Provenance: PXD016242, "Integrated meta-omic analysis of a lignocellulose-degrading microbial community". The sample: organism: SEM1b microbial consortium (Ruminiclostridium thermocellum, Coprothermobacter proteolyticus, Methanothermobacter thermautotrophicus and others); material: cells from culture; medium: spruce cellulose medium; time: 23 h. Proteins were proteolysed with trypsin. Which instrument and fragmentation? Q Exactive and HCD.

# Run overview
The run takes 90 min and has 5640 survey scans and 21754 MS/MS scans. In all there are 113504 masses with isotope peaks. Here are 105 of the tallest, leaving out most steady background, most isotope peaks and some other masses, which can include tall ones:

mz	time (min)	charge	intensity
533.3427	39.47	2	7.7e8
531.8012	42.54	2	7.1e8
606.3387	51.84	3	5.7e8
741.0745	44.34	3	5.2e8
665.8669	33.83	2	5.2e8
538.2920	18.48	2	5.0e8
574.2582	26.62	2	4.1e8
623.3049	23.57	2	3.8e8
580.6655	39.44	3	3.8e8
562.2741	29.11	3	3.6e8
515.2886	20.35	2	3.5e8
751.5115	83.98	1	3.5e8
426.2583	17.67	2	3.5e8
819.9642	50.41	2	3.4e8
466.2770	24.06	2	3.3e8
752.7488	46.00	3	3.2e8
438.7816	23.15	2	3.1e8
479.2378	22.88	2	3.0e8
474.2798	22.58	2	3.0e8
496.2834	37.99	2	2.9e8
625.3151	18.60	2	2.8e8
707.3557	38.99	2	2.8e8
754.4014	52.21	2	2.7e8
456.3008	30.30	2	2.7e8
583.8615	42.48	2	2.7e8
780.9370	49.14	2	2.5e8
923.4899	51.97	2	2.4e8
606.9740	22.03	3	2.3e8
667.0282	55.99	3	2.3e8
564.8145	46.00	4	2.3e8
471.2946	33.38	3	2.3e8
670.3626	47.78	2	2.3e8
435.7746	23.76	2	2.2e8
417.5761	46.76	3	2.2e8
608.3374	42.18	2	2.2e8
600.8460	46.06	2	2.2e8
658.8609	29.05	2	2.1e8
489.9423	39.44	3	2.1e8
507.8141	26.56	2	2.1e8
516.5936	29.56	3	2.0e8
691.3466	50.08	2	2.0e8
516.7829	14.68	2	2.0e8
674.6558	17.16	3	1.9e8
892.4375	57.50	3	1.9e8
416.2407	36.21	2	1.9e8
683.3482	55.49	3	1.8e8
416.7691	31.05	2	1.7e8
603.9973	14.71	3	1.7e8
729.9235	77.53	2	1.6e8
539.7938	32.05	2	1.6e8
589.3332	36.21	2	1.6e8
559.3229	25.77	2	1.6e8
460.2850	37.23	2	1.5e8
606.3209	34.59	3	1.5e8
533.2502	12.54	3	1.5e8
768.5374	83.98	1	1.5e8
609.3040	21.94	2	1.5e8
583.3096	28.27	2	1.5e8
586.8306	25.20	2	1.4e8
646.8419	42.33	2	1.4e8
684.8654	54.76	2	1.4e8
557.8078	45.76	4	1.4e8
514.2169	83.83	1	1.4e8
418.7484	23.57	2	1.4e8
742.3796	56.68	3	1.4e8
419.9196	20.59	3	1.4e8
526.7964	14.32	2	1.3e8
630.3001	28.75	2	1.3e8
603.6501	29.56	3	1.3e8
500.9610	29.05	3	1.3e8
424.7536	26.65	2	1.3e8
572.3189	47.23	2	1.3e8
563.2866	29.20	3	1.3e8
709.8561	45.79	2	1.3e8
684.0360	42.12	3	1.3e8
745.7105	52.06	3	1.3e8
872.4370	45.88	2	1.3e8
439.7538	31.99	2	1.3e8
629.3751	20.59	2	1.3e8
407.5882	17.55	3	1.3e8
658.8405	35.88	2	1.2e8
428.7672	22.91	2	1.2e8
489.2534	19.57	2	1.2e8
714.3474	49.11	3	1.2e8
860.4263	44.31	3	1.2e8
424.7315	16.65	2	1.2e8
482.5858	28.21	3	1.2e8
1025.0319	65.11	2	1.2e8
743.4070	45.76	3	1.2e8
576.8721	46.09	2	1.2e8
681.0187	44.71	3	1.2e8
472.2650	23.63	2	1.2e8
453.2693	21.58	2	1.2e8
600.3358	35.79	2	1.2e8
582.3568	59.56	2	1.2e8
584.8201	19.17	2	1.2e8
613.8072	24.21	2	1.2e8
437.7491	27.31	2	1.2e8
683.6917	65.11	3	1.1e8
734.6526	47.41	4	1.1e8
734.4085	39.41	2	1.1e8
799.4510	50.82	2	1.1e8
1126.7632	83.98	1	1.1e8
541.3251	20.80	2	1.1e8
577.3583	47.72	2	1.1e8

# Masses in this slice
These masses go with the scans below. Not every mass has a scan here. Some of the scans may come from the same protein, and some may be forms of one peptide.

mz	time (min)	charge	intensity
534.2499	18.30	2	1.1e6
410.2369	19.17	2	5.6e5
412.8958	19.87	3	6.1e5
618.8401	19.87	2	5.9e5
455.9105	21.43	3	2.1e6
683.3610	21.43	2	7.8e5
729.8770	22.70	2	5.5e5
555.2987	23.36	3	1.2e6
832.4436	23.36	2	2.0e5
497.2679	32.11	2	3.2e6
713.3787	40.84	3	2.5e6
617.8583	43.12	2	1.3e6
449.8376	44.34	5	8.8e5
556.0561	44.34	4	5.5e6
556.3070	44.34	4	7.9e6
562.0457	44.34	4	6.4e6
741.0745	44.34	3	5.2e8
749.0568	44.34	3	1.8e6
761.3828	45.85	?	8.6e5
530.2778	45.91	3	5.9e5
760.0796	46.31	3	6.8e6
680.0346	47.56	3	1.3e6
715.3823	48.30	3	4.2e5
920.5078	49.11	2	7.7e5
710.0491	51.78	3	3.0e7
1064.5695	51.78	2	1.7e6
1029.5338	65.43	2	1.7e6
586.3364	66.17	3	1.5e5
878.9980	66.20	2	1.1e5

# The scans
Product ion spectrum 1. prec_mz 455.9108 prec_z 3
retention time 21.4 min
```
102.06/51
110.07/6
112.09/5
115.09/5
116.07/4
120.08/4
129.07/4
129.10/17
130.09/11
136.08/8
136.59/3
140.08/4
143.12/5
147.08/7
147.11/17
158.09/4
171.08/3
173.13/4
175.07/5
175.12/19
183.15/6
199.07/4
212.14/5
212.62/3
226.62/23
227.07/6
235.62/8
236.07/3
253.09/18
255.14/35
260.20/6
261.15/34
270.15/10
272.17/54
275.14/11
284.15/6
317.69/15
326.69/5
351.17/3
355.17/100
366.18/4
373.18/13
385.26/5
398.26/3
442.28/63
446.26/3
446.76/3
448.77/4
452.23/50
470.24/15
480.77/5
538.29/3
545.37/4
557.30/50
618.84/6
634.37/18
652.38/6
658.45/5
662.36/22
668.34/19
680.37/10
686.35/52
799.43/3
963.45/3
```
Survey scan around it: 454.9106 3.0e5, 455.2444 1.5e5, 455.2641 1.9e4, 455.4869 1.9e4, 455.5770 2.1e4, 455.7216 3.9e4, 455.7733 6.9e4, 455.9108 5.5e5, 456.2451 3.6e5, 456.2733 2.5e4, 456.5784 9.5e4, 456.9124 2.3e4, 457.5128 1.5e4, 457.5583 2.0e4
Matched peaks: {"102.06": "a1", "112.09": "imm(R-NH3)", "136.59": "y2^2", "158.09": "y1-NH3", "175.12": "y1", "199.07": "b2-H2O", "226.62": "b4-H2O^2", "235.62": "b4^2", "255.14": "y2-NH3", "270.15": "y5-H2O^2", "272.17": "y2", "275.14": "b5-H2O^2", "284.15": "b5^2", "355.17": "b3-H2O", "373.18": "b3", "385.26": "y3", "442.28": "y4", "452.23": "b4-H2O", "470.24": "b4", "557.30": "y5", "618.84": "y11^2", "652.38": "a6", "662.36": "b6-H2O", "668.34": "y6-H2O", "680.37": "b6", "686.35": "y6", "799.43": "y7", "963.45": "b9-H2O"}
Peptide: ESRPPIEDGLPR
Confidence in the match: 0.99
Protein: Pyrophosphate--fructose 6-phosphate 1-phosphotransferase (pfp, A3DCA6, Acetivibrio thermocellus)

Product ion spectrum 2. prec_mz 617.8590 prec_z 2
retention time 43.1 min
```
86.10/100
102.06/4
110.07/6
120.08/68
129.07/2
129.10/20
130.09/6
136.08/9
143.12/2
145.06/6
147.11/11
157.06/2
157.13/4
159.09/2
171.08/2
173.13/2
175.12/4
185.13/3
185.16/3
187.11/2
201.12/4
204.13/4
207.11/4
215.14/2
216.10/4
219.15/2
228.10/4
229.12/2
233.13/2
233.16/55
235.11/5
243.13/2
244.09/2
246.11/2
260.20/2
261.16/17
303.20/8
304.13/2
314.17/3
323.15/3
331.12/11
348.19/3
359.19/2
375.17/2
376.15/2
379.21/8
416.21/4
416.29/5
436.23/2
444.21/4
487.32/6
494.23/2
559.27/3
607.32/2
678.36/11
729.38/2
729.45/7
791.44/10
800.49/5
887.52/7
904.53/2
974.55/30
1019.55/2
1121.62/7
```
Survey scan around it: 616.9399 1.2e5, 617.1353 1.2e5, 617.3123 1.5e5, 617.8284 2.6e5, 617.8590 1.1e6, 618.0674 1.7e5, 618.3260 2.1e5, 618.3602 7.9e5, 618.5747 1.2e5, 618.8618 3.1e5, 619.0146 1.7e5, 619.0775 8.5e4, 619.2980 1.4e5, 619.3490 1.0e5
Matched peaks: {"86.10": "imm(L/I)", "102.06": "imm(E)", "120.08": "imm(F)", "129.10": "y1-H2O", "130.09": "y1-NH3", "147.11": "y1", "157.13": "AI-CO internal", "185.13": "AI internal", "207.11": "FS-CO internal", "215.14": "IE-CO internal", "228.10": "SSA-H2O internal", "233.16": "a2", "235.11": "FS internal", "243.13": "IE internal", "246.11": "SSA internal", "261.16": "b2", "303.20": "y3", "314.17": "AIE internal", "348.19": "b3", "359.19": "SSAI internal", "416.29": "y4", "487.32": "y5", "729.45": "y7", "800.49": "y8", "887.52": "y9", "974.55": "y10", "1121.62": "y11"}
Peptide: IFSSAIEALGVK
Confidence in the match: 0.99
Protein: Aspartokinase (DNK57_07100, A0A842YNK9, Methanothermobacter thermautotrophicus)

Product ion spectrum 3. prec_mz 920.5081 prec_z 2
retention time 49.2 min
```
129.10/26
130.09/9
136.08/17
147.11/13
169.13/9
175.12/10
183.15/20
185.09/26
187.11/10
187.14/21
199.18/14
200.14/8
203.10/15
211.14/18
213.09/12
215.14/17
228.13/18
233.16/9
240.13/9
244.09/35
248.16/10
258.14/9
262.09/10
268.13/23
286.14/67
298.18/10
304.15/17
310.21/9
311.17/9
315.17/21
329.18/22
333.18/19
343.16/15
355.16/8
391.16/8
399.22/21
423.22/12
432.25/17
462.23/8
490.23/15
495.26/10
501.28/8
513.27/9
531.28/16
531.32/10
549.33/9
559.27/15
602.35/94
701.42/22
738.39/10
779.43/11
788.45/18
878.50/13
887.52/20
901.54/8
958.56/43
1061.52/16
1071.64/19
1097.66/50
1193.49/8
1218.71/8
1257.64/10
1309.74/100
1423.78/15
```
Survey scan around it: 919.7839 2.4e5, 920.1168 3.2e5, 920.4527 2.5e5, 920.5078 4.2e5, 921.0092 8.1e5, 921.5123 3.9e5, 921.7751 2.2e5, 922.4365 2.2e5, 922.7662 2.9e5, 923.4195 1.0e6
Matched peaks: {"129.10": "y1-H2O", "130.09": "y1-NH3", "147.11": "y1", "183.15": "PI-CO internal", "185.09": "b2-H2O", "187.11": "SV internal", "187.14": "TL-CO internal", "200.14": "LN-CO internal", "203.10": "b2", "211.14": "PI internal", "213.09": "PD internal", "215.14": "TL internal", "228.13": "LN internal", "258.14": "y2-H2O", "286.14": "b3-H2O", "298.18": "PIS internal", "304.15": "b3", "311.17": "TLN-H2O internal", "315.17": "y3-H2O", "329.18": "TLN internal", "333.18": "y3", "399.22": "b4-H2O", "423.22": "PDPI internal", "432.25": "y4", "513.27": "b5-H2O", "531.28": "b5", "531.32": "y5", "549.33": "y11^2", "602.35": "y6", "701.42": "y7", "887.52": "y9", "1097.66": "y11", "1309.74": "y13", "1423.78": "y14"}
Peptide: TTTLNPDPISVVAVVGEK
Confidence in the match: 0.99
Protein: Aspartokinase (DNK57_07100, A0A842YNK9, Methanothermobacter thermautotrophicus)

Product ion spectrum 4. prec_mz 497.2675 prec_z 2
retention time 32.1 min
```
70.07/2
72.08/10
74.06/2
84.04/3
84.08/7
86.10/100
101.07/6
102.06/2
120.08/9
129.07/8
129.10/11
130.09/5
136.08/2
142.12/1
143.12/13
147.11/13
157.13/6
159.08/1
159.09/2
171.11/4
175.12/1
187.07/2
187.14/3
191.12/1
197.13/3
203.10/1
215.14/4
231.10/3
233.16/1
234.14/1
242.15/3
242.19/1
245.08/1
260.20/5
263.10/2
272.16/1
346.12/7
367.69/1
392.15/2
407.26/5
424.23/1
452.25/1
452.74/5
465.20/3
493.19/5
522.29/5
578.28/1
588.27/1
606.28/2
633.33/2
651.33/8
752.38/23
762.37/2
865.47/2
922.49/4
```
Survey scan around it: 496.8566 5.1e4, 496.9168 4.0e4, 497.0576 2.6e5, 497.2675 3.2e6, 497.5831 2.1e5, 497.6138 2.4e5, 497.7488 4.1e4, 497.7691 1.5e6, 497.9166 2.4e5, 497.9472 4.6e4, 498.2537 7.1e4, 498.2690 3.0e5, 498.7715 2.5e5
Matched peaks: {"74.06": "imm(T)", "84.04": "imm(E-H2O)", "84.08": "imm(K-NH3)", "86.10": "imm(L/I)", "101.07": "a2", "102.06": "imm(E)", "120.08": "imm(F)", "129.07": "b2", "129.10": "y1-H2O", "130.09": "y1-NH3", "143.12": "GL-CO internal", "147.11": "y1", "171.11": "GL internal", "187.14": "LT-CO internal", "197.13": "LT-H2O internal", "203.10": "TE-CO internal", "215.14": "LT internal", "231.10": "TE internal", "242.15": "b3", "242.19": "y2-H2O", "245.08": "ED internal", "260.20": "y2", "263.10": "DF internal", "272.16": "GLT internal", "346.12": "TED internal", "367.69": "y6-H2O^2", "392.15": "EDF internal", "407.26": "y3", "424.23": "y7-H2O^2", "452.74": "y8-H2O^2", "493.19": "TEDF internal", "522.29": "y4", "633.33": "y5-H2O", "651.33": "y5", "752.38": "y6", "865.47": "y7", "922.49": "y8"}
Peptide: AGLTEDFIK
Confidence in the match: 0.99
Protein: Pyrophosphate--fructose 6-phosphate 1-phosphotransferase (pfp, A3DCA6, Acetivibrio thermocellus)

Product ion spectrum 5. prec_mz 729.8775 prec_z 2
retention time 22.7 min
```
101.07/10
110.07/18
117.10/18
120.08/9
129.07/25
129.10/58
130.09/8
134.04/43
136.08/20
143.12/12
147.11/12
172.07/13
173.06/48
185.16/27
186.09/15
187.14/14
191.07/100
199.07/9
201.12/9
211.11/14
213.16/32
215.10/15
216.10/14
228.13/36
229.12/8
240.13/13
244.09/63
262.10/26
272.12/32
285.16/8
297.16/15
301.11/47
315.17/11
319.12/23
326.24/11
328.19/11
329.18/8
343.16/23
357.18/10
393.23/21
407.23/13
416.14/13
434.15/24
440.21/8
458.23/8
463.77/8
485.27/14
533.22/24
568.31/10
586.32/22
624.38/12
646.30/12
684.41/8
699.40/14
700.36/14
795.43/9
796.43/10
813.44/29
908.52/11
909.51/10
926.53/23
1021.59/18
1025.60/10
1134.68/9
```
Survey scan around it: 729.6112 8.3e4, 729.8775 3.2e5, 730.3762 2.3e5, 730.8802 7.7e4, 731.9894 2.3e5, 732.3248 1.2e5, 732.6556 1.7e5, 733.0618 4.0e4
Matched peaks: no assignments
Peptide: no peptide assigned

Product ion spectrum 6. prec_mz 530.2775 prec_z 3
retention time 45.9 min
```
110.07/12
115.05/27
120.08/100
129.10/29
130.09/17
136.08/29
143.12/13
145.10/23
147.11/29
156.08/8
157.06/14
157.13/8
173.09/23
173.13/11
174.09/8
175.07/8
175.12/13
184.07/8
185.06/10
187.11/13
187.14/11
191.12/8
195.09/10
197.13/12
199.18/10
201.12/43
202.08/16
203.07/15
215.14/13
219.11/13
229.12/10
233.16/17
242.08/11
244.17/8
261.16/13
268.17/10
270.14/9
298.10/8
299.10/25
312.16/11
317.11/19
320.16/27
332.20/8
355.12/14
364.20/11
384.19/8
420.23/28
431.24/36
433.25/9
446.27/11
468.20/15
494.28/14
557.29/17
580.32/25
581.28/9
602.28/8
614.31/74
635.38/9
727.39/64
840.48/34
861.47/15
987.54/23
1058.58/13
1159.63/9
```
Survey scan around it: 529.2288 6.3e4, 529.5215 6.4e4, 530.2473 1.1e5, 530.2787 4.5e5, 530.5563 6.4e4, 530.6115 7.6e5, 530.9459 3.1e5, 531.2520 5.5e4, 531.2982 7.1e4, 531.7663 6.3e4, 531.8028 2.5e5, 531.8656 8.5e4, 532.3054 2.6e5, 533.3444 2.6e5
Matched peaks: {"110.07": "imm(H)", "115.05": "b2", "120.08": "imm(F)", "129.10": "y1-H2O", "130.09": "y1-NH3", "145.10": "TA-CO internal", "147.11": "y1", "173.09": "TA internal", "174.09": "a3", "175.07": "SD-CO internal", "184.07": "b3-H2O", "185.06": "SD-H2O internal", "187.14": "IT-CO internal", "191.12": "AF-CO internal", "195.09": "GH internal", "197.13": "IT-H2O internal", "201.12": "DI-CO internal", "202.08": "b3", "203.07": "SD internal", "215.14": "IT internal", "219.11": "AF internal", "229.12": "DI internal", "233.16": "FL-CO internal", "261.16": "FL internal", "298.10": "HC(cam) internal", "299.10": "b4-H2O", "317.11": "b4", "320.16": "TAF internal", "332.20": "AFL internal", "355.12": "GHC(cam) internal", "364.20": "y6^2", "420.23": "y3", "433.25": "ITAF internal", "468.20": "LGHC(cam) internal", "494.28": "y8^2", "557.29": "y4", "580.32": "y10^2", "602.28": "b7", "614.31": "y5", "727.39": "y6", "840.48": "y7", "987.54": "y8", "1058.58": "y9", "1159.63": "y10"}
Peptide: GGSDITAFLLGHC(cam)LK
Confidence in the match: 0.99
Protein: Aspartokinase (DNK57_07100, A0A842YNK9, Methanothermobacter thermautotrophicus)

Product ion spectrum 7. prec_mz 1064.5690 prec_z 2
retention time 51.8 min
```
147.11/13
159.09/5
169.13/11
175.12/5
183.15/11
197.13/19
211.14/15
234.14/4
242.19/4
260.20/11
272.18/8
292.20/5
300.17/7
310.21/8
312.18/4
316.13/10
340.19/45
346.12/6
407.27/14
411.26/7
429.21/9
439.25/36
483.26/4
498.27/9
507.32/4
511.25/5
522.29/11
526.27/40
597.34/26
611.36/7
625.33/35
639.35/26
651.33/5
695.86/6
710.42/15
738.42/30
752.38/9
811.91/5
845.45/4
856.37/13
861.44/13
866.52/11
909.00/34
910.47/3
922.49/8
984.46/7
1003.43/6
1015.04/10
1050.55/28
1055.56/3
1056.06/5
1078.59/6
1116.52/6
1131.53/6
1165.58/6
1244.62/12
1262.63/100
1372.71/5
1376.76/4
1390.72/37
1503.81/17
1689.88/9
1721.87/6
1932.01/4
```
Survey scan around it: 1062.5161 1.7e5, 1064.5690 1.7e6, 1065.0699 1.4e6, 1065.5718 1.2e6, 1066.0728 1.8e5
Relative to scan 4, this peptide measures about 1134.60 Da heavier. The peaks in common include that scan's y1, y2, y3, y4, y5, y6 and y8. Shifted by that mass: that scan's b3 to 1376.76 (b13 here).
Matched peaks: {"147.11": "y1", "159.09": "imm(W)", "169.13": "a2", "183.15": "PL-CO internal", "197.13": "b2", "211.14": "PL internal", "242.19": "y2-H2O", "260.20": "y2", "272.18": "WI-CO internal", "292.20": "b3-H2O", "300.17": "WI internal", "310.21": "b3", "316.13": "EW internal", "340.19": "PLE internal", "346.12": "TED internal", "407.27": "y3", "411.26": "a4", "429.21": "LEW internal", "439.25": "b4", "511.25": "PDGAGL internal", "522.29": "y4", "526.27": "PLEW internal", "597.34": "a5", "625.33": "b5", "639.35": "PLEWI internal", "651.33": "y5", "695.86": "y13^2", "710.42": "a6", "738.42": "b6", "752.38": "y6", "845.45": "y15^2", "861.44": "b16^2", "866.52": "b7", "922.49": "y8", "1015.04": "y18^2", "1050.55": "y10", "1055.56": "p-H2O^2", "1056.06": "p-NH3^2", "1078.59": "b9", "1165.58": "y11", "1244.62": "y12-H2O", "1262.63": "y12", "1372.71": "y13-H2O", "1376.76": "b13", "1390.72": "y13", "1503.81": "y14", "1689.88": "y15", "1721.87": "b16", "1932.01": "y17"}
Peptide: VPLEWIKPDGAGLTEDFIK
Confidence in the match: 0.99
Protein: Pyrophosphate--fructose 6-phosphate 1-phosphotransferase (pfp, A3DCA6, Acetivibrio thermocellus)

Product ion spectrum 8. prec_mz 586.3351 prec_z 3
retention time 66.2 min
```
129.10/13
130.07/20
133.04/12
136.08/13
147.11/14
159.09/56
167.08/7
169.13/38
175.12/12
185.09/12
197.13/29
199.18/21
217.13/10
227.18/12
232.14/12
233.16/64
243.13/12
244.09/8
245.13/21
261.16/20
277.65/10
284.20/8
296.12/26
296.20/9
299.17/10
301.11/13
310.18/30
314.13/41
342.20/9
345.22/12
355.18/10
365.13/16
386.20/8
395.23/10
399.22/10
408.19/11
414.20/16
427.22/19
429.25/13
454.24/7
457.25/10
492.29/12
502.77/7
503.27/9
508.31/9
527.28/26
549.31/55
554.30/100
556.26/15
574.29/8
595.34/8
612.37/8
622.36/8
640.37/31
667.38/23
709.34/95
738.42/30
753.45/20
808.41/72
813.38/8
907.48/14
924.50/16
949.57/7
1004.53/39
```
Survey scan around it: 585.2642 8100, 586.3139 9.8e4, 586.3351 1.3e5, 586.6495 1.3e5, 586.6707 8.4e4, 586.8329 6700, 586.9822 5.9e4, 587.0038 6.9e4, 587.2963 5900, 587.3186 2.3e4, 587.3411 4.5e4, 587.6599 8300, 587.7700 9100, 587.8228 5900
Matched peaks: {"133.04": "imm(C(cam))", "175.12": "y1", "199.18": "a2", "227.18": "b2", "232.14": "y2", "284.20": "GII internal", "296.20": "PVV internal", "299.17": "QGI internal", "301.11": "DQG internal", "342.20": "b3", "345.22": "y3", "355.18": "y6^2", "365.13": "C(cam)GF internal", "414.20": "LDQG internal", "454.24": "y8^2", "492.29": "y4", "502.77": "y9^2", "503.27": "y9^2 13C", "527.28": "b5", "549.31": "y5", "612.37": "a6", "622.36": "b6-H2O", "640.37": "b6", "709.34": "y6", "753.45": "b7", "808.41": "y7", "907.48": "y8", "949.57": "b9", "1004.53": "y9"}
Peptide: LLDQGIIPVVC(cam)GFLGR
Confidence in the match: 0.99
Protein: Aspartokinase (DNK57_07100, A0A842YNK9, Methanothermobacter thermautotrophicus)

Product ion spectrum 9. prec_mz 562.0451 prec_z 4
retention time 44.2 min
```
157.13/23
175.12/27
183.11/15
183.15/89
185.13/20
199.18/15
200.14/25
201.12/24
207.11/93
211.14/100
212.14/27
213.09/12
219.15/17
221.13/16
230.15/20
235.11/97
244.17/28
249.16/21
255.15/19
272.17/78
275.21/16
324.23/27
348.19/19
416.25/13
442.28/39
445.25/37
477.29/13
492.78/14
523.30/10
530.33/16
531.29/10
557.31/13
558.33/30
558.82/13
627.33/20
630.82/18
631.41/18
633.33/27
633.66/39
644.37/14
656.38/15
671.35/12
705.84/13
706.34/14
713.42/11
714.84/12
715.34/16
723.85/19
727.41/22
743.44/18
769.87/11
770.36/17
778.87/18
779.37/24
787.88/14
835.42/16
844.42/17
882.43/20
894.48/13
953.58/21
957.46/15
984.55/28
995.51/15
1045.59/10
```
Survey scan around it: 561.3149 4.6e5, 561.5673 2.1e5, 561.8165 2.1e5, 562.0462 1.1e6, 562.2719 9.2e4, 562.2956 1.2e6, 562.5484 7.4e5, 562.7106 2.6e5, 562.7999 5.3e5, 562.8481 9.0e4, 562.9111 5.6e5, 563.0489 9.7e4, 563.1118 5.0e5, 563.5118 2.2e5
Relative to scan 1, this peptide measures about 879.44 Da heavier. Shared peaks include that scan's y1, y2, y4 and y5.
Matched peaks: {"157.13": "AL-CO internal", "175.12": "y1", "183.15": "LP-CO internal", "185.13": "AL internal", "207.11": "a2", "211.14": "LP internal", "235.11": "b2", "255.15": "y2-NH3", "272.17": "y2", "324.23": "LPL internal", "348.19": "b3", "442.28": "y4", "445.25": "b4", "530.33": "a5", "557.31": "y5", "558.33": "b5", "630.82": "y11^2", "633.33": "y17^3", "633.66": "y17^3 13C", "714.84": "y13-H2O^2", "715.34": "y13-H2O^2 13C", "723.85": "y13^2", "778.87": "y14-H2O^2", "779.37": "y14-NH3^2", "787.88": "y14^2", "835.42": "y15-H2O^2", "844.42": "y15^2"}
Peptide: YALPLIQGESRPPIEDGLPR + an aluminium ion in place of three protons (+23.958 Da) (site open)
Confidence in the match: 0.90
Protein: Pyrophosphate--fructose 6-phosphate 1-phosphotransferase (pfp, A3DCA6, Acetivibrio thermocellus)

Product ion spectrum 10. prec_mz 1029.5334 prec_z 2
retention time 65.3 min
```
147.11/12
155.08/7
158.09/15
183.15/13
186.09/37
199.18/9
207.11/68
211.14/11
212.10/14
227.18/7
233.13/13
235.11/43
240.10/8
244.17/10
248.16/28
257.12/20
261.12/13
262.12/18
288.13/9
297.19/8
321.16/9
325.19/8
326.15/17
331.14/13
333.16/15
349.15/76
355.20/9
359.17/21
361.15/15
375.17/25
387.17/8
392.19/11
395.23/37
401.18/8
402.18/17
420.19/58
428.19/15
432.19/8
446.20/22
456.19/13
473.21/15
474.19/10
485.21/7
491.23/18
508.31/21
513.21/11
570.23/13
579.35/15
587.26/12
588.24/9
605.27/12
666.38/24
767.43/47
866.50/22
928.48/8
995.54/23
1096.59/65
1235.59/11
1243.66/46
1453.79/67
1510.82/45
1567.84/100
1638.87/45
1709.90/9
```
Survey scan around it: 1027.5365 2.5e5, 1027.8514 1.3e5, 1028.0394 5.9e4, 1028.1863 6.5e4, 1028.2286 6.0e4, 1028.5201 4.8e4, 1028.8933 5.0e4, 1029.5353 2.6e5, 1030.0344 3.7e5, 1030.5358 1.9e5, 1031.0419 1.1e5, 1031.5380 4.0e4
Matched peaks: no assignments
Peptide: no confident match

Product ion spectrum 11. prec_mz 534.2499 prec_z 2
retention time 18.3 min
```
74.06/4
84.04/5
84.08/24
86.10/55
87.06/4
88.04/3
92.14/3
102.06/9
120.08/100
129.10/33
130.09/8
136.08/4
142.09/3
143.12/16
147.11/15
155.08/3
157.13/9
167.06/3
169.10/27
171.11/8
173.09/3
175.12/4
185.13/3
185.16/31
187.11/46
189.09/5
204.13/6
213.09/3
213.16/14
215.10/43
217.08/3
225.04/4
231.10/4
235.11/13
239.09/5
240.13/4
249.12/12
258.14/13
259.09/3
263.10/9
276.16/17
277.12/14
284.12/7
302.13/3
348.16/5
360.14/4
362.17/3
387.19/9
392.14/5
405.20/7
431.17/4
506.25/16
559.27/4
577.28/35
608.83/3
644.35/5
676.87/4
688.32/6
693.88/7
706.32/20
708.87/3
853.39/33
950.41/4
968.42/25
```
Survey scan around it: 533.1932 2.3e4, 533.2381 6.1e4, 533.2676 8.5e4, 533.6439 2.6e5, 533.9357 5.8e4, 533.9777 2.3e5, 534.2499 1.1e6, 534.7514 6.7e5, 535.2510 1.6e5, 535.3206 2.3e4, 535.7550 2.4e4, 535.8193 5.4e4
Matched peaks: {"74.06": "imm(T)", "84.04": "imm(E-H2O)", "84.08": "imm(K-NH3)", "88.04": "imm(D)", "102.06": "imm(E)", "120.08": "imm(F)", "129.10": "y1-H2O", "130.09": "y1-NH3", "147.11": "y1", "155.08": "AT-H2O internal", "173.09": "AT internal", "187.11": "a2", "213.09": "TE-H2O internal", "215.10": "b2", "231.10": "TE internal", "235.11": "DF-CO internal", "249.12": "FE-CO internal", "258.14": "y2-H2O", "259.09": "EE internal", "263.10": "DF internal", "276.16": "y2", "277.12": "FE internal", "284.12": "EAT-H2O internal", "302.13": "EAT internal", "348.16": "FEA internal", "360.14": "TEE internal", "362.17": "b3", "387.19": "y3-H2O", "392.14": "DFE internal", "405.20": "y3", "431.17": "EATE internal", "506.25": "y4", "559.27": "y5-H2O", "577.28": "y5", "688.32": "y6-H2O", "706.32": "y6", "853.39": "y7", "950.41": "y8-H2O", "968.42": "y8"}
Peptide: VDFEATEEK
Confidence in the match: 0.99
Protein: Aspartokinase (DNK57_07100, A0A842YNK9, Methanothermobacter thermautotrophicus)

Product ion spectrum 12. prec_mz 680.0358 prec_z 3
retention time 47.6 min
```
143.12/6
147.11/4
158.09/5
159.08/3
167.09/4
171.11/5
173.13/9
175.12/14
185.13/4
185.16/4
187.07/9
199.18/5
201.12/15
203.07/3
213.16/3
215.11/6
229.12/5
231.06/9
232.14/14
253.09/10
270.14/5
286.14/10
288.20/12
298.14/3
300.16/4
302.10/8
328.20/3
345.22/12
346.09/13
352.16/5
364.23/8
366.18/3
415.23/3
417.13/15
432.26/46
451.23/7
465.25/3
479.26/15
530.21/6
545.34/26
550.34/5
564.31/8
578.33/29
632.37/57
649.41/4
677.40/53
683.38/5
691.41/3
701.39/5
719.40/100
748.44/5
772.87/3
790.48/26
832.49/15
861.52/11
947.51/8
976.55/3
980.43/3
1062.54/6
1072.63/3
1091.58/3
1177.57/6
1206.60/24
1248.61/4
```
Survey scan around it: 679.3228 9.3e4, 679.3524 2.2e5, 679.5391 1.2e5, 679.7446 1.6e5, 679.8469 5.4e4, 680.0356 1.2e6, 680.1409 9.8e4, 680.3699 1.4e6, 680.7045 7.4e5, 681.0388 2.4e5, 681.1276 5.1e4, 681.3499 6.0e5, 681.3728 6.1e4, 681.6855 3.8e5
Matched peaks: {"143.12": "LG-CO internal", "158.09": "y1-NH3", "159.08": "AD-CO internal", "171.11": "LG internal", "173.13": "LS-CO internal", "175.12": "y1", "185.13": "IA internal", "185.16": "VI-CO internal", "187.07": "AD internal", "199.18": "a2", "201.12": "LS internal", "203.07": "DD-CO internal", "213.16": "VI internal", "215.11": "y2-NH3", "229.12": "DL internal", "231.06": "DD internal", "232.14": "y2", "253.09": "HD internal", "300.16": "IAD internal", "302.10": "ADD internal", "328.20": "y3-NH3", "345.22": "y3", "346.09": "DDD internal", "352.16": "HDV internal", "364.23": "b3", "366.18": "LHD internal", "415.23": "y4-NH3", "417.13": "ADDD internal", "432.26": "y4", "451.23": "HDVV internal", "465.25": "LHDV internal", "479.26": "b4", "545.34": "y5", "550.34": "a5", "578.33": "b5", "632.37": "y6", "677.40": "b6", "701.39": "y7-H2O", "719.40": "y7", "790.48": "b7", "832.49": "y8", "861.52": "b8", "947.51": "y9", "976.55": "b9", "1062.54": "y10", "1091.58": "b10", "1177.57": "y11", "1206.60": "b11", "1248.61": "y12"}
Peptide: LLHDVVIADDDLSSLSLGR
Confidence in the match: 0.99
Protein: Aspartokinase (DNK57_07100, A0A842YNK9, Methanothermobacter thermautotrophicus)

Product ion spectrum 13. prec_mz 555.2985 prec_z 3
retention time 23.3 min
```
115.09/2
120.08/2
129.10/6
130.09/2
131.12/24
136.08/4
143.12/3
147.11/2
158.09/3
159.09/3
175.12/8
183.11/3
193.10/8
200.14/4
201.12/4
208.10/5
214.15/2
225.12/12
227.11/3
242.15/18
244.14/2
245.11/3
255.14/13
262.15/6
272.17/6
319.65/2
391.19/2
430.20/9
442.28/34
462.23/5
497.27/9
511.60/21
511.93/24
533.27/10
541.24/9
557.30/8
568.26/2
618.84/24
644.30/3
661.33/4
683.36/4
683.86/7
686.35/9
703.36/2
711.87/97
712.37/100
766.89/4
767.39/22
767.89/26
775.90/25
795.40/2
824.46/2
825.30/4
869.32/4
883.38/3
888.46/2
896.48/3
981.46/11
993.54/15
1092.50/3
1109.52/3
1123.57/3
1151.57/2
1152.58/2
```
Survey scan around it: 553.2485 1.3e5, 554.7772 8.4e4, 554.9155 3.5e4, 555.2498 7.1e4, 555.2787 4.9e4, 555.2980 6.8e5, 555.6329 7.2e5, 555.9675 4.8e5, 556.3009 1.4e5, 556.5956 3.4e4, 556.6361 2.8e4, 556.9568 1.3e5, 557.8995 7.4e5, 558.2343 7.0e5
Compared with scan 1, the neutral mass is about 298.16 Da heavier. Recurring here: scan 1's y1, y2, y4, y5, y6 and y11^2.
Matched peaks: {"158.09": "y1-NH3", "175.12": "y1", "214.15": "a2", "225.12": "b2-NH3", "242.15": "b2", "244.14": "SR internal", "255.14": "y2-NH3", "272.17": "y2", "430.20": "GESR internal", "442.28": "y4", "497.27": "y9^2", "557.30": "y5", "618.84": "y11^2", "683.36": "y12^2", "686.35": "y6", "703.36": "y13-NH3^2", "711.87": "y13^2", "712.37": "y13^2 13C", "766.89": "y14-H2O^2", "767.39": "y14-NH3^2", "767.89": "y14-NH3^2 13C", "775.90": "y14^2", "896.48": "y8", "993.54": "y9"}
Peptide: IQGESRPPIEDGLPR
Confidence in the match: 0.99
Protein: Pyrophosphate--fructose 6-phosphate 1-phosphotransferase (pfp, A3DCA6, Acetivibrio thermocellus)

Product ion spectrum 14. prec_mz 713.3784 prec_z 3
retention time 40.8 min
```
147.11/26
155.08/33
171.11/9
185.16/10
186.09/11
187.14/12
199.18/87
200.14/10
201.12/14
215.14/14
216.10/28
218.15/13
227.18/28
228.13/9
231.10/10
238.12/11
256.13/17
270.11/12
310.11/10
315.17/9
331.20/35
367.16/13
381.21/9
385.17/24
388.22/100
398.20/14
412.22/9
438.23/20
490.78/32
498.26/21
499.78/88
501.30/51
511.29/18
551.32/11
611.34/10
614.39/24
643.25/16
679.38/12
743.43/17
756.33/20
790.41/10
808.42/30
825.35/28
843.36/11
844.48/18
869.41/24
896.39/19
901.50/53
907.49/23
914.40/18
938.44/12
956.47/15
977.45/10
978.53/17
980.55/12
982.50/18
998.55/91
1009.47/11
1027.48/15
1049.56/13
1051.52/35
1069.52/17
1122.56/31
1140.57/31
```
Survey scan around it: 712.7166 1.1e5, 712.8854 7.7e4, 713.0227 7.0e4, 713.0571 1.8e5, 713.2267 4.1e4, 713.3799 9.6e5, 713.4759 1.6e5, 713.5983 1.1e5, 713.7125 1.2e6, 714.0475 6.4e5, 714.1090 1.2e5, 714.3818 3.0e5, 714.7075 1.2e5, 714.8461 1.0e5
Matched peaks: {"147.11": "y1", "155.08": "PG internal", "171.11": "IG internal", "199.18": "a2", "201.12": "LS internal", "227.18": "b2", "231.10": "TE internal", "238.12": "SAP-H2O internal", "256.13": "SAP internal", "310.11": "HGD internal", "331.20": "y3", "385.17": "PGTE internal", "388.22": "y4", "490.78": "y10-H2O^2", "498.26": "PGTEI internal", "499.78": "y10^2", "501.30": "y5", "611.34": "PGTEII internal", "614.39": "y6", "743.43": "y7", "844.48": "y8", "869.41": "b8", "901.50": "y9", "956.47": "y19^2", "980.55": "y10-H2O", "982.50": "b9", "998.55": "y10", "1051.52": "b10-H2O", "1122.56": "b11-H2O", "1140.57": "b11"}
Peptide: IIGFEHGDLSAPGTEIIGPSK
Confidence in the match: 0.99
Protein: Aspartokinase (DNK57_07100, A0A842YNK9, Methanothermobacter thermautotrophicus)

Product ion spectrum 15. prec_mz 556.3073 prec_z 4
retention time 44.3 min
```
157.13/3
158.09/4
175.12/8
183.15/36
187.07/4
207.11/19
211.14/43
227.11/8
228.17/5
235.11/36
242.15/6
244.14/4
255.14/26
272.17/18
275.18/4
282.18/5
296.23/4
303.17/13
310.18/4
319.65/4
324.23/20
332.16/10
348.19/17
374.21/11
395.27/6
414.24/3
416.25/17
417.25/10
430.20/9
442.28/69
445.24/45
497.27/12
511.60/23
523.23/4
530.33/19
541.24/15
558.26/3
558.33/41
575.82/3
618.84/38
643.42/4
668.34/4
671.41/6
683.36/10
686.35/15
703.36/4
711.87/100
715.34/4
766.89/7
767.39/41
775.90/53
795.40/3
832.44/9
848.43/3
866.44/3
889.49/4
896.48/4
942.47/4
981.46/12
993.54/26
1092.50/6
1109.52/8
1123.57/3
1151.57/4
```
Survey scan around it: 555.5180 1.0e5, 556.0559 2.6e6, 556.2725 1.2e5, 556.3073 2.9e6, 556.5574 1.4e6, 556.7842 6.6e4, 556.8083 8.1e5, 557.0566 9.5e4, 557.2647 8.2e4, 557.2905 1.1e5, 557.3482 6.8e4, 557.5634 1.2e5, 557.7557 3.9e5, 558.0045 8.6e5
Matched peaks: {"158.09": "y1-NH3", "175.12": "y1", "183.15": "LP-CO internal", "187.07": "GE internal", "207.11": "a2", "211.14": "LP internal", "235.11": "b2", "242.15": "IQ internal", "244.14": "SR internal", "255.14": "y2-NH3", "272.17": "y2", "282.18": "ALP internal", "324.23": "LPL internal", "348.19": "b3", "395.27": "ALPL internal", "417.25": "a4", "430.20": "GESR internal", "442.28": "y4", "445.24": "b4", "497.27": "y9^2", "530.33": "a5", "558.33": "b5", "618.84": "y11^2", "643.42": "a6", "668.34": "y6-H2O", "671.41": "b6", "683.36": "y12^2", "686.35": "y6", "711.87": "y13^2", "766.89": "y14-H2O^2", "767.39": "y14-NH3^2", "775.90": "y14^2", "832.44": "y15^2", "896.48": "y8", "993.54": "y9"}
Peptide: YALPLIQGESRPPIEDGLPR via the M+1 peak
Confidence in the match: 0.99
Protein: Pyrophosphate--fructose 6-phosphate 1-phosphotransferase (pfp, A3DCA6, Acetivibrio thermocellus)

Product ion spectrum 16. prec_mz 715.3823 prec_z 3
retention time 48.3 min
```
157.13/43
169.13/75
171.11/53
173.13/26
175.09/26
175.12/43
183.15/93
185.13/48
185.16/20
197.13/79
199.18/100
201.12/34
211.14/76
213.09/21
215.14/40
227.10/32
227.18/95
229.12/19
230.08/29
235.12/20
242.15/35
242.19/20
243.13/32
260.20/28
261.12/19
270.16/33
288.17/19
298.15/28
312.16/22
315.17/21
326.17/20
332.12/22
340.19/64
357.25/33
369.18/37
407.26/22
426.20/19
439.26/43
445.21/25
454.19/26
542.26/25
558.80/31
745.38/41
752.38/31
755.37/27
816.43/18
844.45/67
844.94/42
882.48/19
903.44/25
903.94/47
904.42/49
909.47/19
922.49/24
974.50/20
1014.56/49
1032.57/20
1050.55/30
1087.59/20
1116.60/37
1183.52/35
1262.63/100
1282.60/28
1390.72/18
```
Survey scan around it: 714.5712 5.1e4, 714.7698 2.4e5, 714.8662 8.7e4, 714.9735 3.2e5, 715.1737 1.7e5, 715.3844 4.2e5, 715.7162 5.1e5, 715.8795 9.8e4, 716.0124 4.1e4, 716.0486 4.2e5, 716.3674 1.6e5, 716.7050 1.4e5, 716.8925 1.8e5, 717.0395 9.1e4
Relative to scan 7, the neutral mass is about 16.00 Da heavier. Shared peaks include that scan's b4, y2, y3, y6, y8, y10, y12 and y13.
Matched peaks: {"169.13": "a2", "197.13": "b2", "242.15": "AGL internal", "242.19": "y2-H2O", "260.20": "y2", "326.17": "y5^2", "340.19": "PLE internal", "407.26": "y3", "439.26": "b4", "445.21": "LEW(ox) internal", "542.26": "PLEW(ox) internal", "752.38": "y6", "922.49": "y8", "974.50": "y17^2", "1050.55": "y10", "1262.63": "y12", "1390.72": "y13"}
Peptide: VPLEW(ox)IKPDGAGLTEDFIK
Confidence in the match: 0.70
Alternative assignments: none of these (prob. 0.30)
Protein: Pyrophosphate--fructose 6-phosphate 1-phosphotransferase (pfp, A3DCA6, Acetivibrio thermocellus), if the peptide is right

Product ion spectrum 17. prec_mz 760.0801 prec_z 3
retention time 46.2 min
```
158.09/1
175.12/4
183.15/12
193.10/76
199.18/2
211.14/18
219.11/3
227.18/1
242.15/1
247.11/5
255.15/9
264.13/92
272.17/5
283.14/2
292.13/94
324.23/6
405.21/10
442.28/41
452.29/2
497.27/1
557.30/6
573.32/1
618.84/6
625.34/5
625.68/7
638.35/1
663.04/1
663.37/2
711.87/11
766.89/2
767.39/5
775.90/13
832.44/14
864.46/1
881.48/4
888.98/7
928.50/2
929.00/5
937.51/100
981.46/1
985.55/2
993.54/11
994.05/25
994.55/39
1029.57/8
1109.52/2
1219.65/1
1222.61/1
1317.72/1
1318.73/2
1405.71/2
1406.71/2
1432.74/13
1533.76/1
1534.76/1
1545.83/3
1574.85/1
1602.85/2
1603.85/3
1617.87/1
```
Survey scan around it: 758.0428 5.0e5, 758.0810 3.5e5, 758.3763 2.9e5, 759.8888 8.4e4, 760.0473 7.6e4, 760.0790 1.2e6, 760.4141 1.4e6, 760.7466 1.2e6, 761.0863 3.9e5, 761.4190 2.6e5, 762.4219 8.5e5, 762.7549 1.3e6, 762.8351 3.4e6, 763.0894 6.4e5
Relative to scan 9, the neutral mass is about 33.07 Da heavier. Shared peaks include that scan's y1, y2, y4 and y5.
Matched peaks: {"158.09": "y1-NH3", "175.12": "y1", "183.15": "LP-CO internal", "193.10": "a1", "199.18": "LI-CO internal", "211.14": "LP internal", "227.18": "LI internal", "242.15": "IQ internal", "255.15": "y2-NH3", "264.13": "a2", "272.17": "y2", "292.13": "b2", "324.23": "LPL internal", "405.21": "b3", "442.28": "y4", "452.29": "PLIQ internal", "497.27": "y9^2", "557.30": "y5", "618.84": "y11^2", "625.34": "y17^3", "625.68": "y17^3 13C", "638.35": "PLIQGE internal", "663.04": "y18^3", "663.37": "y18^3 13C", "711.87": "y13^2", "766.89": "y14-H2O^2", "767.39": "y14-NH3^2", "775.90": "y14^2", "832.44": "y15^2", "888.98": "y16^2", "928.50": "y17-H2O^2", "929.00": "y17-NH3^2", "937.51": "y17^2", "985.55": "y18-NH3^2", "993.54": "y9", "994.05": "y18^2", "994.55": "y18^2 13C", "1029.57": "y19^2", "1219.65": "y11-NH3", "1405.71": "y13-NH3", "1406.71": "y13-NH3 13C", "1533.76": "y14-NH3", "1534.76": "y14-NH3 13C"}
Peptide: (cam)-YALPLIQGESRPPIEDGLPR
Confidence in the match: 0.80
Alternative assignments: none of these (prob. 0.20)
Protein: Pyrophosphate--fructose 6-phosphate 1-phosphotransferase (pfp, A3DCA6, Acetivibrio thermocellus), if the peptide is right

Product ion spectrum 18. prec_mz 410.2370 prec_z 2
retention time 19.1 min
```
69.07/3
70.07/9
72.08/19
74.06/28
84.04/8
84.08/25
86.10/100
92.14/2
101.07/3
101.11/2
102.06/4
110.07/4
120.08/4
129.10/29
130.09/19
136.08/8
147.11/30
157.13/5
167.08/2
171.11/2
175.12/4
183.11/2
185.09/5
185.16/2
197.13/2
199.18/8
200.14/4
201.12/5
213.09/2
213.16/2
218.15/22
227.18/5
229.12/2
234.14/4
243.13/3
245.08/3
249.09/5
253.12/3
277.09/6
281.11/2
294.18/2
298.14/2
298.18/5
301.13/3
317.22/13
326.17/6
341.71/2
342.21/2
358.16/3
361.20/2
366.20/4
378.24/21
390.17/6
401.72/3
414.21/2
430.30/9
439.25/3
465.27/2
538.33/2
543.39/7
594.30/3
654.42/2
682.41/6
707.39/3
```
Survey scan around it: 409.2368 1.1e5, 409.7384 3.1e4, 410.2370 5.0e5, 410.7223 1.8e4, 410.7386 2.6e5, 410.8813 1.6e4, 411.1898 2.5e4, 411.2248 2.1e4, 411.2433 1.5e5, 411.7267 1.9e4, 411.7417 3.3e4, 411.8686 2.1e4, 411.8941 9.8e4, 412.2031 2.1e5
Matched peaks: {"72.08": "imm(V)", "84.04": "imm(E-H2O)", "84.08": "imm(K-NH3)", "86.10": "imm(L/I)", "101.11": "imm(K)", "102.06": "imm(E)", "129.10": "y1-H2O", "130.09": "y1-NH3", "147.11": "y1", "171.11": "VA internal", "185.16": "IV-CO internal", "199.18": "LI-CO internal", "200.14": "y2-H2O", "201.12": "y2-NH3", "213.09": "b2-CH4SO", "213.16": "IV internal", "218.15": "y2", "227.18": "LI internal", "243.13": "EL internal", "249.09": "a2", "277.09": "b2", "317.22": "y3", "326.17": "b3-CH4SO", "378.24": "p-CH4SO^2", "390.17": "b3", "401.72": "p-NH3^2", "430.30": "y4", "439.25": "b4-CH4SO", "538.33": "b5-CH4SO", "543.39": "y5", "654.42": "y6-H2O"}
Peptide: M(ox)ELIVAK
Confidence in the match: 0.70
Alternative assignments: M(ox)EIIVAK (prob. 0.25)
I/L variants: identical fragment masses.
Protein: Aspartokinase (DNK57_07100, A0A842YNK9, Methanothermobacter thermautotrophicus)

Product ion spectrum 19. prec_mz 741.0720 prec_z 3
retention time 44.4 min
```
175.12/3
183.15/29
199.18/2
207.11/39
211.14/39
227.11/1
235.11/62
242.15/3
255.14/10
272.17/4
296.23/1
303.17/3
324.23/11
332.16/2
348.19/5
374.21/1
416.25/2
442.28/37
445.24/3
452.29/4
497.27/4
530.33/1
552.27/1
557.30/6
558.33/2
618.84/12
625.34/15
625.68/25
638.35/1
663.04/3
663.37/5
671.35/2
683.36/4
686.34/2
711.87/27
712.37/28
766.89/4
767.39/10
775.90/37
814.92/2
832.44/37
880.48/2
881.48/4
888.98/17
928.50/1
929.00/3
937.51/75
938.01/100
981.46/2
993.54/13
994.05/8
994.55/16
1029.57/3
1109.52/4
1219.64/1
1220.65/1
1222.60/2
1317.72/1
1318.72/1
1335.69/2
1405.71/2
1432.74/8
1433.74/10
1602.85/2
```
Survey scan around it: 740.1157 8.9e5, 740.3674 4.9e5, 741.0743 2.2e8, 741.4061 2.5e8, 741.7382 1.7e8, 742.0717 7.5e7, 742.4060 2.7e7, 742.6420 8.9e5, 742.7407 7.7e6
Compared with scan 9, the neutral mass is about 23.96 Da lighter. Recurring here: that scan's b2, b3, b4, y1, y2, y4 and y5. Moved by the same mass, divided by the ion's charge: that scan's y11^2 to 618.84, y13^2 to 711.87, y14^2 to 775.90, y15^2 to 832.44, y17^3 to 625.34.
Matched peaks: {"175.12": "y1", "183.15": "LP-CO internal", "207.11": "a2", "211.14": "LP internal", "235.11": "b2", "242.15": "IQ internal", "255.14": "y2-NH3", "272.17": "y2", "324.23": "LPL internal", "348.19": "b3", "442.28": "y4", "445.24": "b4", "452.29": "PLIQ internal", "497.27": "y9^2", "552.27": "PPIED internal", "557.30": "y5", "618.84": "y11^2", "625.34": "y17^3", "625.68": "y17^3 13C", "638.35": "PLIQGE internal", "663.04": "y18^3", "663.37": "y18^3 13C", "683.36": "y12^2", "686.34": "y6", "711.87": "y13^2", "712.37": "y13^2 13C", "766.89": "y14-H2O^2", "767.39": "y14-NH3^2", "775.90": "y14^2", "832.44": "y15^2", "880.48": "y16-NH3^2", "888.98": "y16^2", "928.50": "y17-H2O^2", "929.00": "y17-NH3^2", "937.51": "y17^2", "938.01": "y17^2 13C", "993.54": "y9", "994.05": "y18^2", "994.55": "y18^2 13C", "1029.57": "y19^2", "1219.64": "y11-NH3", "1220.65": "y11-NH3 13C", "1405.71": "y13-NH3"}
Peptide: YALPLIQGESRPPIEDGLPR
Confidence in the match: 0.99
Protein: Pyrophosphate--fructose 6-phosphate 1-phosphotransferase (pfp, A3DCA6, Acetivibrio thermocellus)

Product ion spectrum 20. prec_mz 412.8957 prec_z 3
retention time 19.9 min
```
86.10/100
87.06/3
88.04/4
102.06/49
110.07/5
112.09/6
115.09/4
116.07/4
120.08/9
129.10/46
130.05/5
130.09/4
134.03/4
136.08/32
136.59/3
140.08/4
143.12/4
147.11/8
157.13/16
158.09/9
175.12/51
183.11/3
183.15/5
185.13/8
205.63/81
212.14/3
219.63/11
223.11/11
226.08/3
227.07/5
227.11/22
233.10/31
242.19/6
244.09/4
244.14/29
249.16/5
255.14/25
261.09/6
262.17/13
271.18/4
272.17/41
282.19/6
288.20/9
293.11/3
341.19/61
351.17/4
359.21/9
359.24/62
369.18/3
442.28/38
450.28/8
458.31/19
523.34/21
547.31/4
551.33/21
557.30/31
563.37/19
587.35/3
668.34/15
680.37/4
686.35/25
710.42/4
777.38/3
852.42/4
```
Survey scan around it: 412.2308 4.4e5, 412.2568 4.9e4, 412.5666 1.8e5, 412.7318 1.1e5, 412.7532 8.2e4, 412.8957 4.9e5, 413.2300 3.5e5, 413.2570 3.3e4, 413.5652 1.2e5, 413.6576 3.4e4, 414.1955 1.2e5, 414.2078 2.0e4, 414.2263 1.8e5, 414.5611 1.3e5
Relative to scan 1, the neutral mass is about 129.05 Da lighter. The peaks in common include that scan's y1, y2, y2^2, y4, y5 and y6. Moved by the same mass, divided by the ion's charge: scan 1's b3 to 244.14 (b2 here), b4 to 341.19 (b3 here), b5^2 to 219.63 (b4^2 here), b6 to 551.33 (b5 here).
Matched peaks: {"86.10": "imm(L/I)", "88.04": "imm(D)", "102.06": "imm(E)", "112.09": "imm(R-NH3)", "136.59": "y2^2", "158.09": "y1-NH3", "175.12": "y1", "219.63": "b4^2", "227.11": "b2-NH3", "244.14": "b2", "255.14": "y2-NH3", "272.17": "y2", "341.19": "b3", "442.28": "y4", "523.34": "a5", "551.33": "b5", "557.30": "y5", "668.34": "y6-H2O", "680.37": "b6", "686.35": "y6", "852.42": "b8"}
Peptide: SRPPIEDGLPR
Confidence in the match: 0.99
Protein: Pyrophosphate--fructose 6-phosphate 1-phosphotransferase (pfp, A3DCA6, Acetivibrio thermocellus)

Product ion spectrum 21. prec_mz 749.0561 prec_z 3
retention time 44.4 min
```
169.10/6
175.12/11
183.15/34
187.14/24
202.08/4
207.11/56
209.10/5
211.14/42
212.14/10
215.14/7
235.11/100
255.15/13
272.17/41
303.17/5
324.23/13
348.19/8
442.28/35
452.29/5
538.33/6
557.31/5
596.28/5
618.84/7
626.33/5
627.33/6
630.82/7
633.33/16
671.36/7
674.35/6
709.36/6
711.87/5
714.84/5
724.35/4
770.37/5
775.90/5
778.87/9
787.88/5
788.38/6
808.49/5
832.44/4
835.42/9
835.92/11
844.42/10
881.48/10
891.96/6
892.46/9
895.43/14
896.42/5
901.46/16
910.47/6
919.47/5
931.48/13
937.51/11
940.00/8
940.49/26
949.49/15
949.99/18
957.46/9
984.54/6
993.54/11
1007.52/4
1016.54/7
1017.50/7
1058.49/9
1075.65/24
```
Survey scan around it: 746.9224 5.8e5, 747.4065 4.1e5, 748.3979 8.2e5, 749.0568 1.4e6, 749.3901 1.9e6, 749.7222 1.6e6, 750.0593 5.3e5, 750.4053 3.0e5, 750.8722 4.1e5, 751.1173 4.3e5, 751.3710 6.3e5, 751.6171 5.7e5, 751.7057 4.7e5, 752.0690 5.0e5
The same neutral mass as scan 9, in a different charge state and at about the same time. A modification may sit on another residue here, which would move the fragments between the two sites. Shared peaks include scan 9's b3, y1, y2, y4, y5, y14^2, y15^2 and y17^3.
Matched peaks: {"175.12": "y1", "183.15": "LP-CO internal", "207.11": "a2", "211.14": "LP internal", "235.11": "b2", "255.15": "y2-NH3", "272.17": "y2", "324.23": "LPL internal", "348.19": "b3", "442.28": "y4", "452.29": "PLIQ internal", "557.31": "y5", "618.84": "y11^2", "633.33": "y17^3", "714.84": "y13-H2O^2", "778.87": "y14-H2O^2", "787.88": "y14^2", "788.38": "y14^2 13C", "835.42": "y15-H2O^2", "835.92": "y15-H2O^2 13C", "844.42": "y15^2", "891.96": "y16-H2O^2", "892.46": "y16-H2O^2 13C", "940.49": "y17-H2O^2", "949.49": "y17^2", "949.99": "y17^2 13C", "993.54": "y9"}
Peptide: YALPLIQGESRPPIEDGLPR plus an aluminium ion in place of three protons (+23.958 Da), site not determined
Confidence in the match: 0.90
Protein: Pyrophosphate--fructose 6-phosphate 1-phosphotransferase (pfp, A3DCA6, Acetivibrio thermocellus)

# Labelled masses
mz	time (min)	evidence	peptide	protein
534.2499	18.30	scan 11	VDFEATEEK	Aspartokinase (A0A842YNK9)
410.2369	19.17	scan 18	M(ox)ELIVAK (I or L uncertain)	Aspartokinase (A0A842YNK9)
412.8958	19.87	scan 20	SRPPIEDGLPR	pfp
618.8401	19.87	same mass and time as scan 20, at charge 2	SRPPIEDGLPR	pfp
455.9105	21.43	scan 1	ESRPPIEDGLPR	pfp
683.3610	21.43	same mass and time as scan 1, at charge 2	ESRPPIEDGLPR	pfp
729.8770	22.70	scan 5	unassigned	-
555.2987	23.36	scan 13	IQGESRPPIEDGLPR	pfp
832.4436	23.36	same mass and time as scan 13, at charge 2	IQGESRPPIEDGLPR	pfp
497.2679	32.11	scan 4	AGLTEDFIK	pfp
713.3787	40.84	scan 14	IIGFEHGDLSAPGTEIIGPSK	Aspartokinase (A0A842YNK9)
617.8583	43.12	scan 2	IFSSAIEALGVK	Aspartokinase (A0A842YNK9)
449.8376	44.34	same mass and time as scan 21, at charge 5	YALPLIQGESRPPIEDGLPR, carrying an aluminium ion in place of three protons (+23.958 Da) at an undetermined site	pfp
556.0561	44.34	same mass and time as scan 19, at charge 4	YALPLIQGESRPPIEDGLPR	pfp
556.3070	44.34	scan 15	YALPLIQGESRPPIEDGLPR via the M+1 peak	pfp
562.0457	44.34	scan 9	YALPLIQGESRPPIEDGLPR with an aluminium ion in place of three protons (+23.958 Da); the site is not settled	pfp
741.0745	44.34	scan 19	YALPLIQGESRPPIEDGLPR	pfp
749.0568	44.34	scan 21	YALPLIQGESRPPIEDGLPR with an aluminium ion in place of three protons (+23.958 Da); the site is not settled	pfp
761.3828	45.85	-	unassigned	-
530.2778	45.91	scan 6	GGSDITAFLLGHC(cam)LK	Aspartokinase (A0A842YNK9)
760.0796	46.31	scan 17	(cam)-YALPLIQGESRPPIEDGLPR (uncertain)	pfp, if the peptide is right
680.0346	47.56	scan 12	LLHDVVIADDDLSSLSLGR	Aspartokinase (A0A842YNK9)
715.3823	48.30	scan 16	VPLEW(ox)IKPDGAGLTEDFIK (uncertain)	pfp, if the peptide is right
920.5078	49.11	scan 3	TTTLNPDPISVVAVVGEK	Aspartokinase (A0A842YNK9)
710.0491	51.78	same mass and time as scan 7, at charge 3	VPLEWIKPDGAGLTEDFIK	pfp
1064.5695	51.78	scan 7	VPLEWIKPDGAGLTEDFIK	pfp
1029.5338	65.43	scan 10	unassigned	-
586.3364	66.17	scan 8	LLDQGIIPVVC(cam)GFLGR	Aspartokinase (A0A842YNK9)
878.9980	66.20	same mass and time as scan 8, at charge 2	LLDQGIIPVVC(cam)GFLGR	Aspartokinase (A0A842YNK9)

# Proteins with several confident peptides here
- Scans 1, 4, 7, 9, 13, 15, 19, 20 and 21: 6 peptides of Pyrophosphate--fructose 6-phosphate 1-phosphotransferase (pfp, A3DCA6, Acetivibrio thermocellus). These scans cover residues 366-404 of its 415 residues. Scans 16 and 17 may belong here too.
- Scans 2, 3, 6, 8, 11, 12, 14 and 18: 8 peptides of Aspartokinase (DNK57_07100, A0A842YNK9, Methanothermobacter thermautotrophicus). These scans cover residues 1-7, 81-92, 116-124, 131-146, 158-172, 234-254, 260-277 and 324-342 of its 406 residues.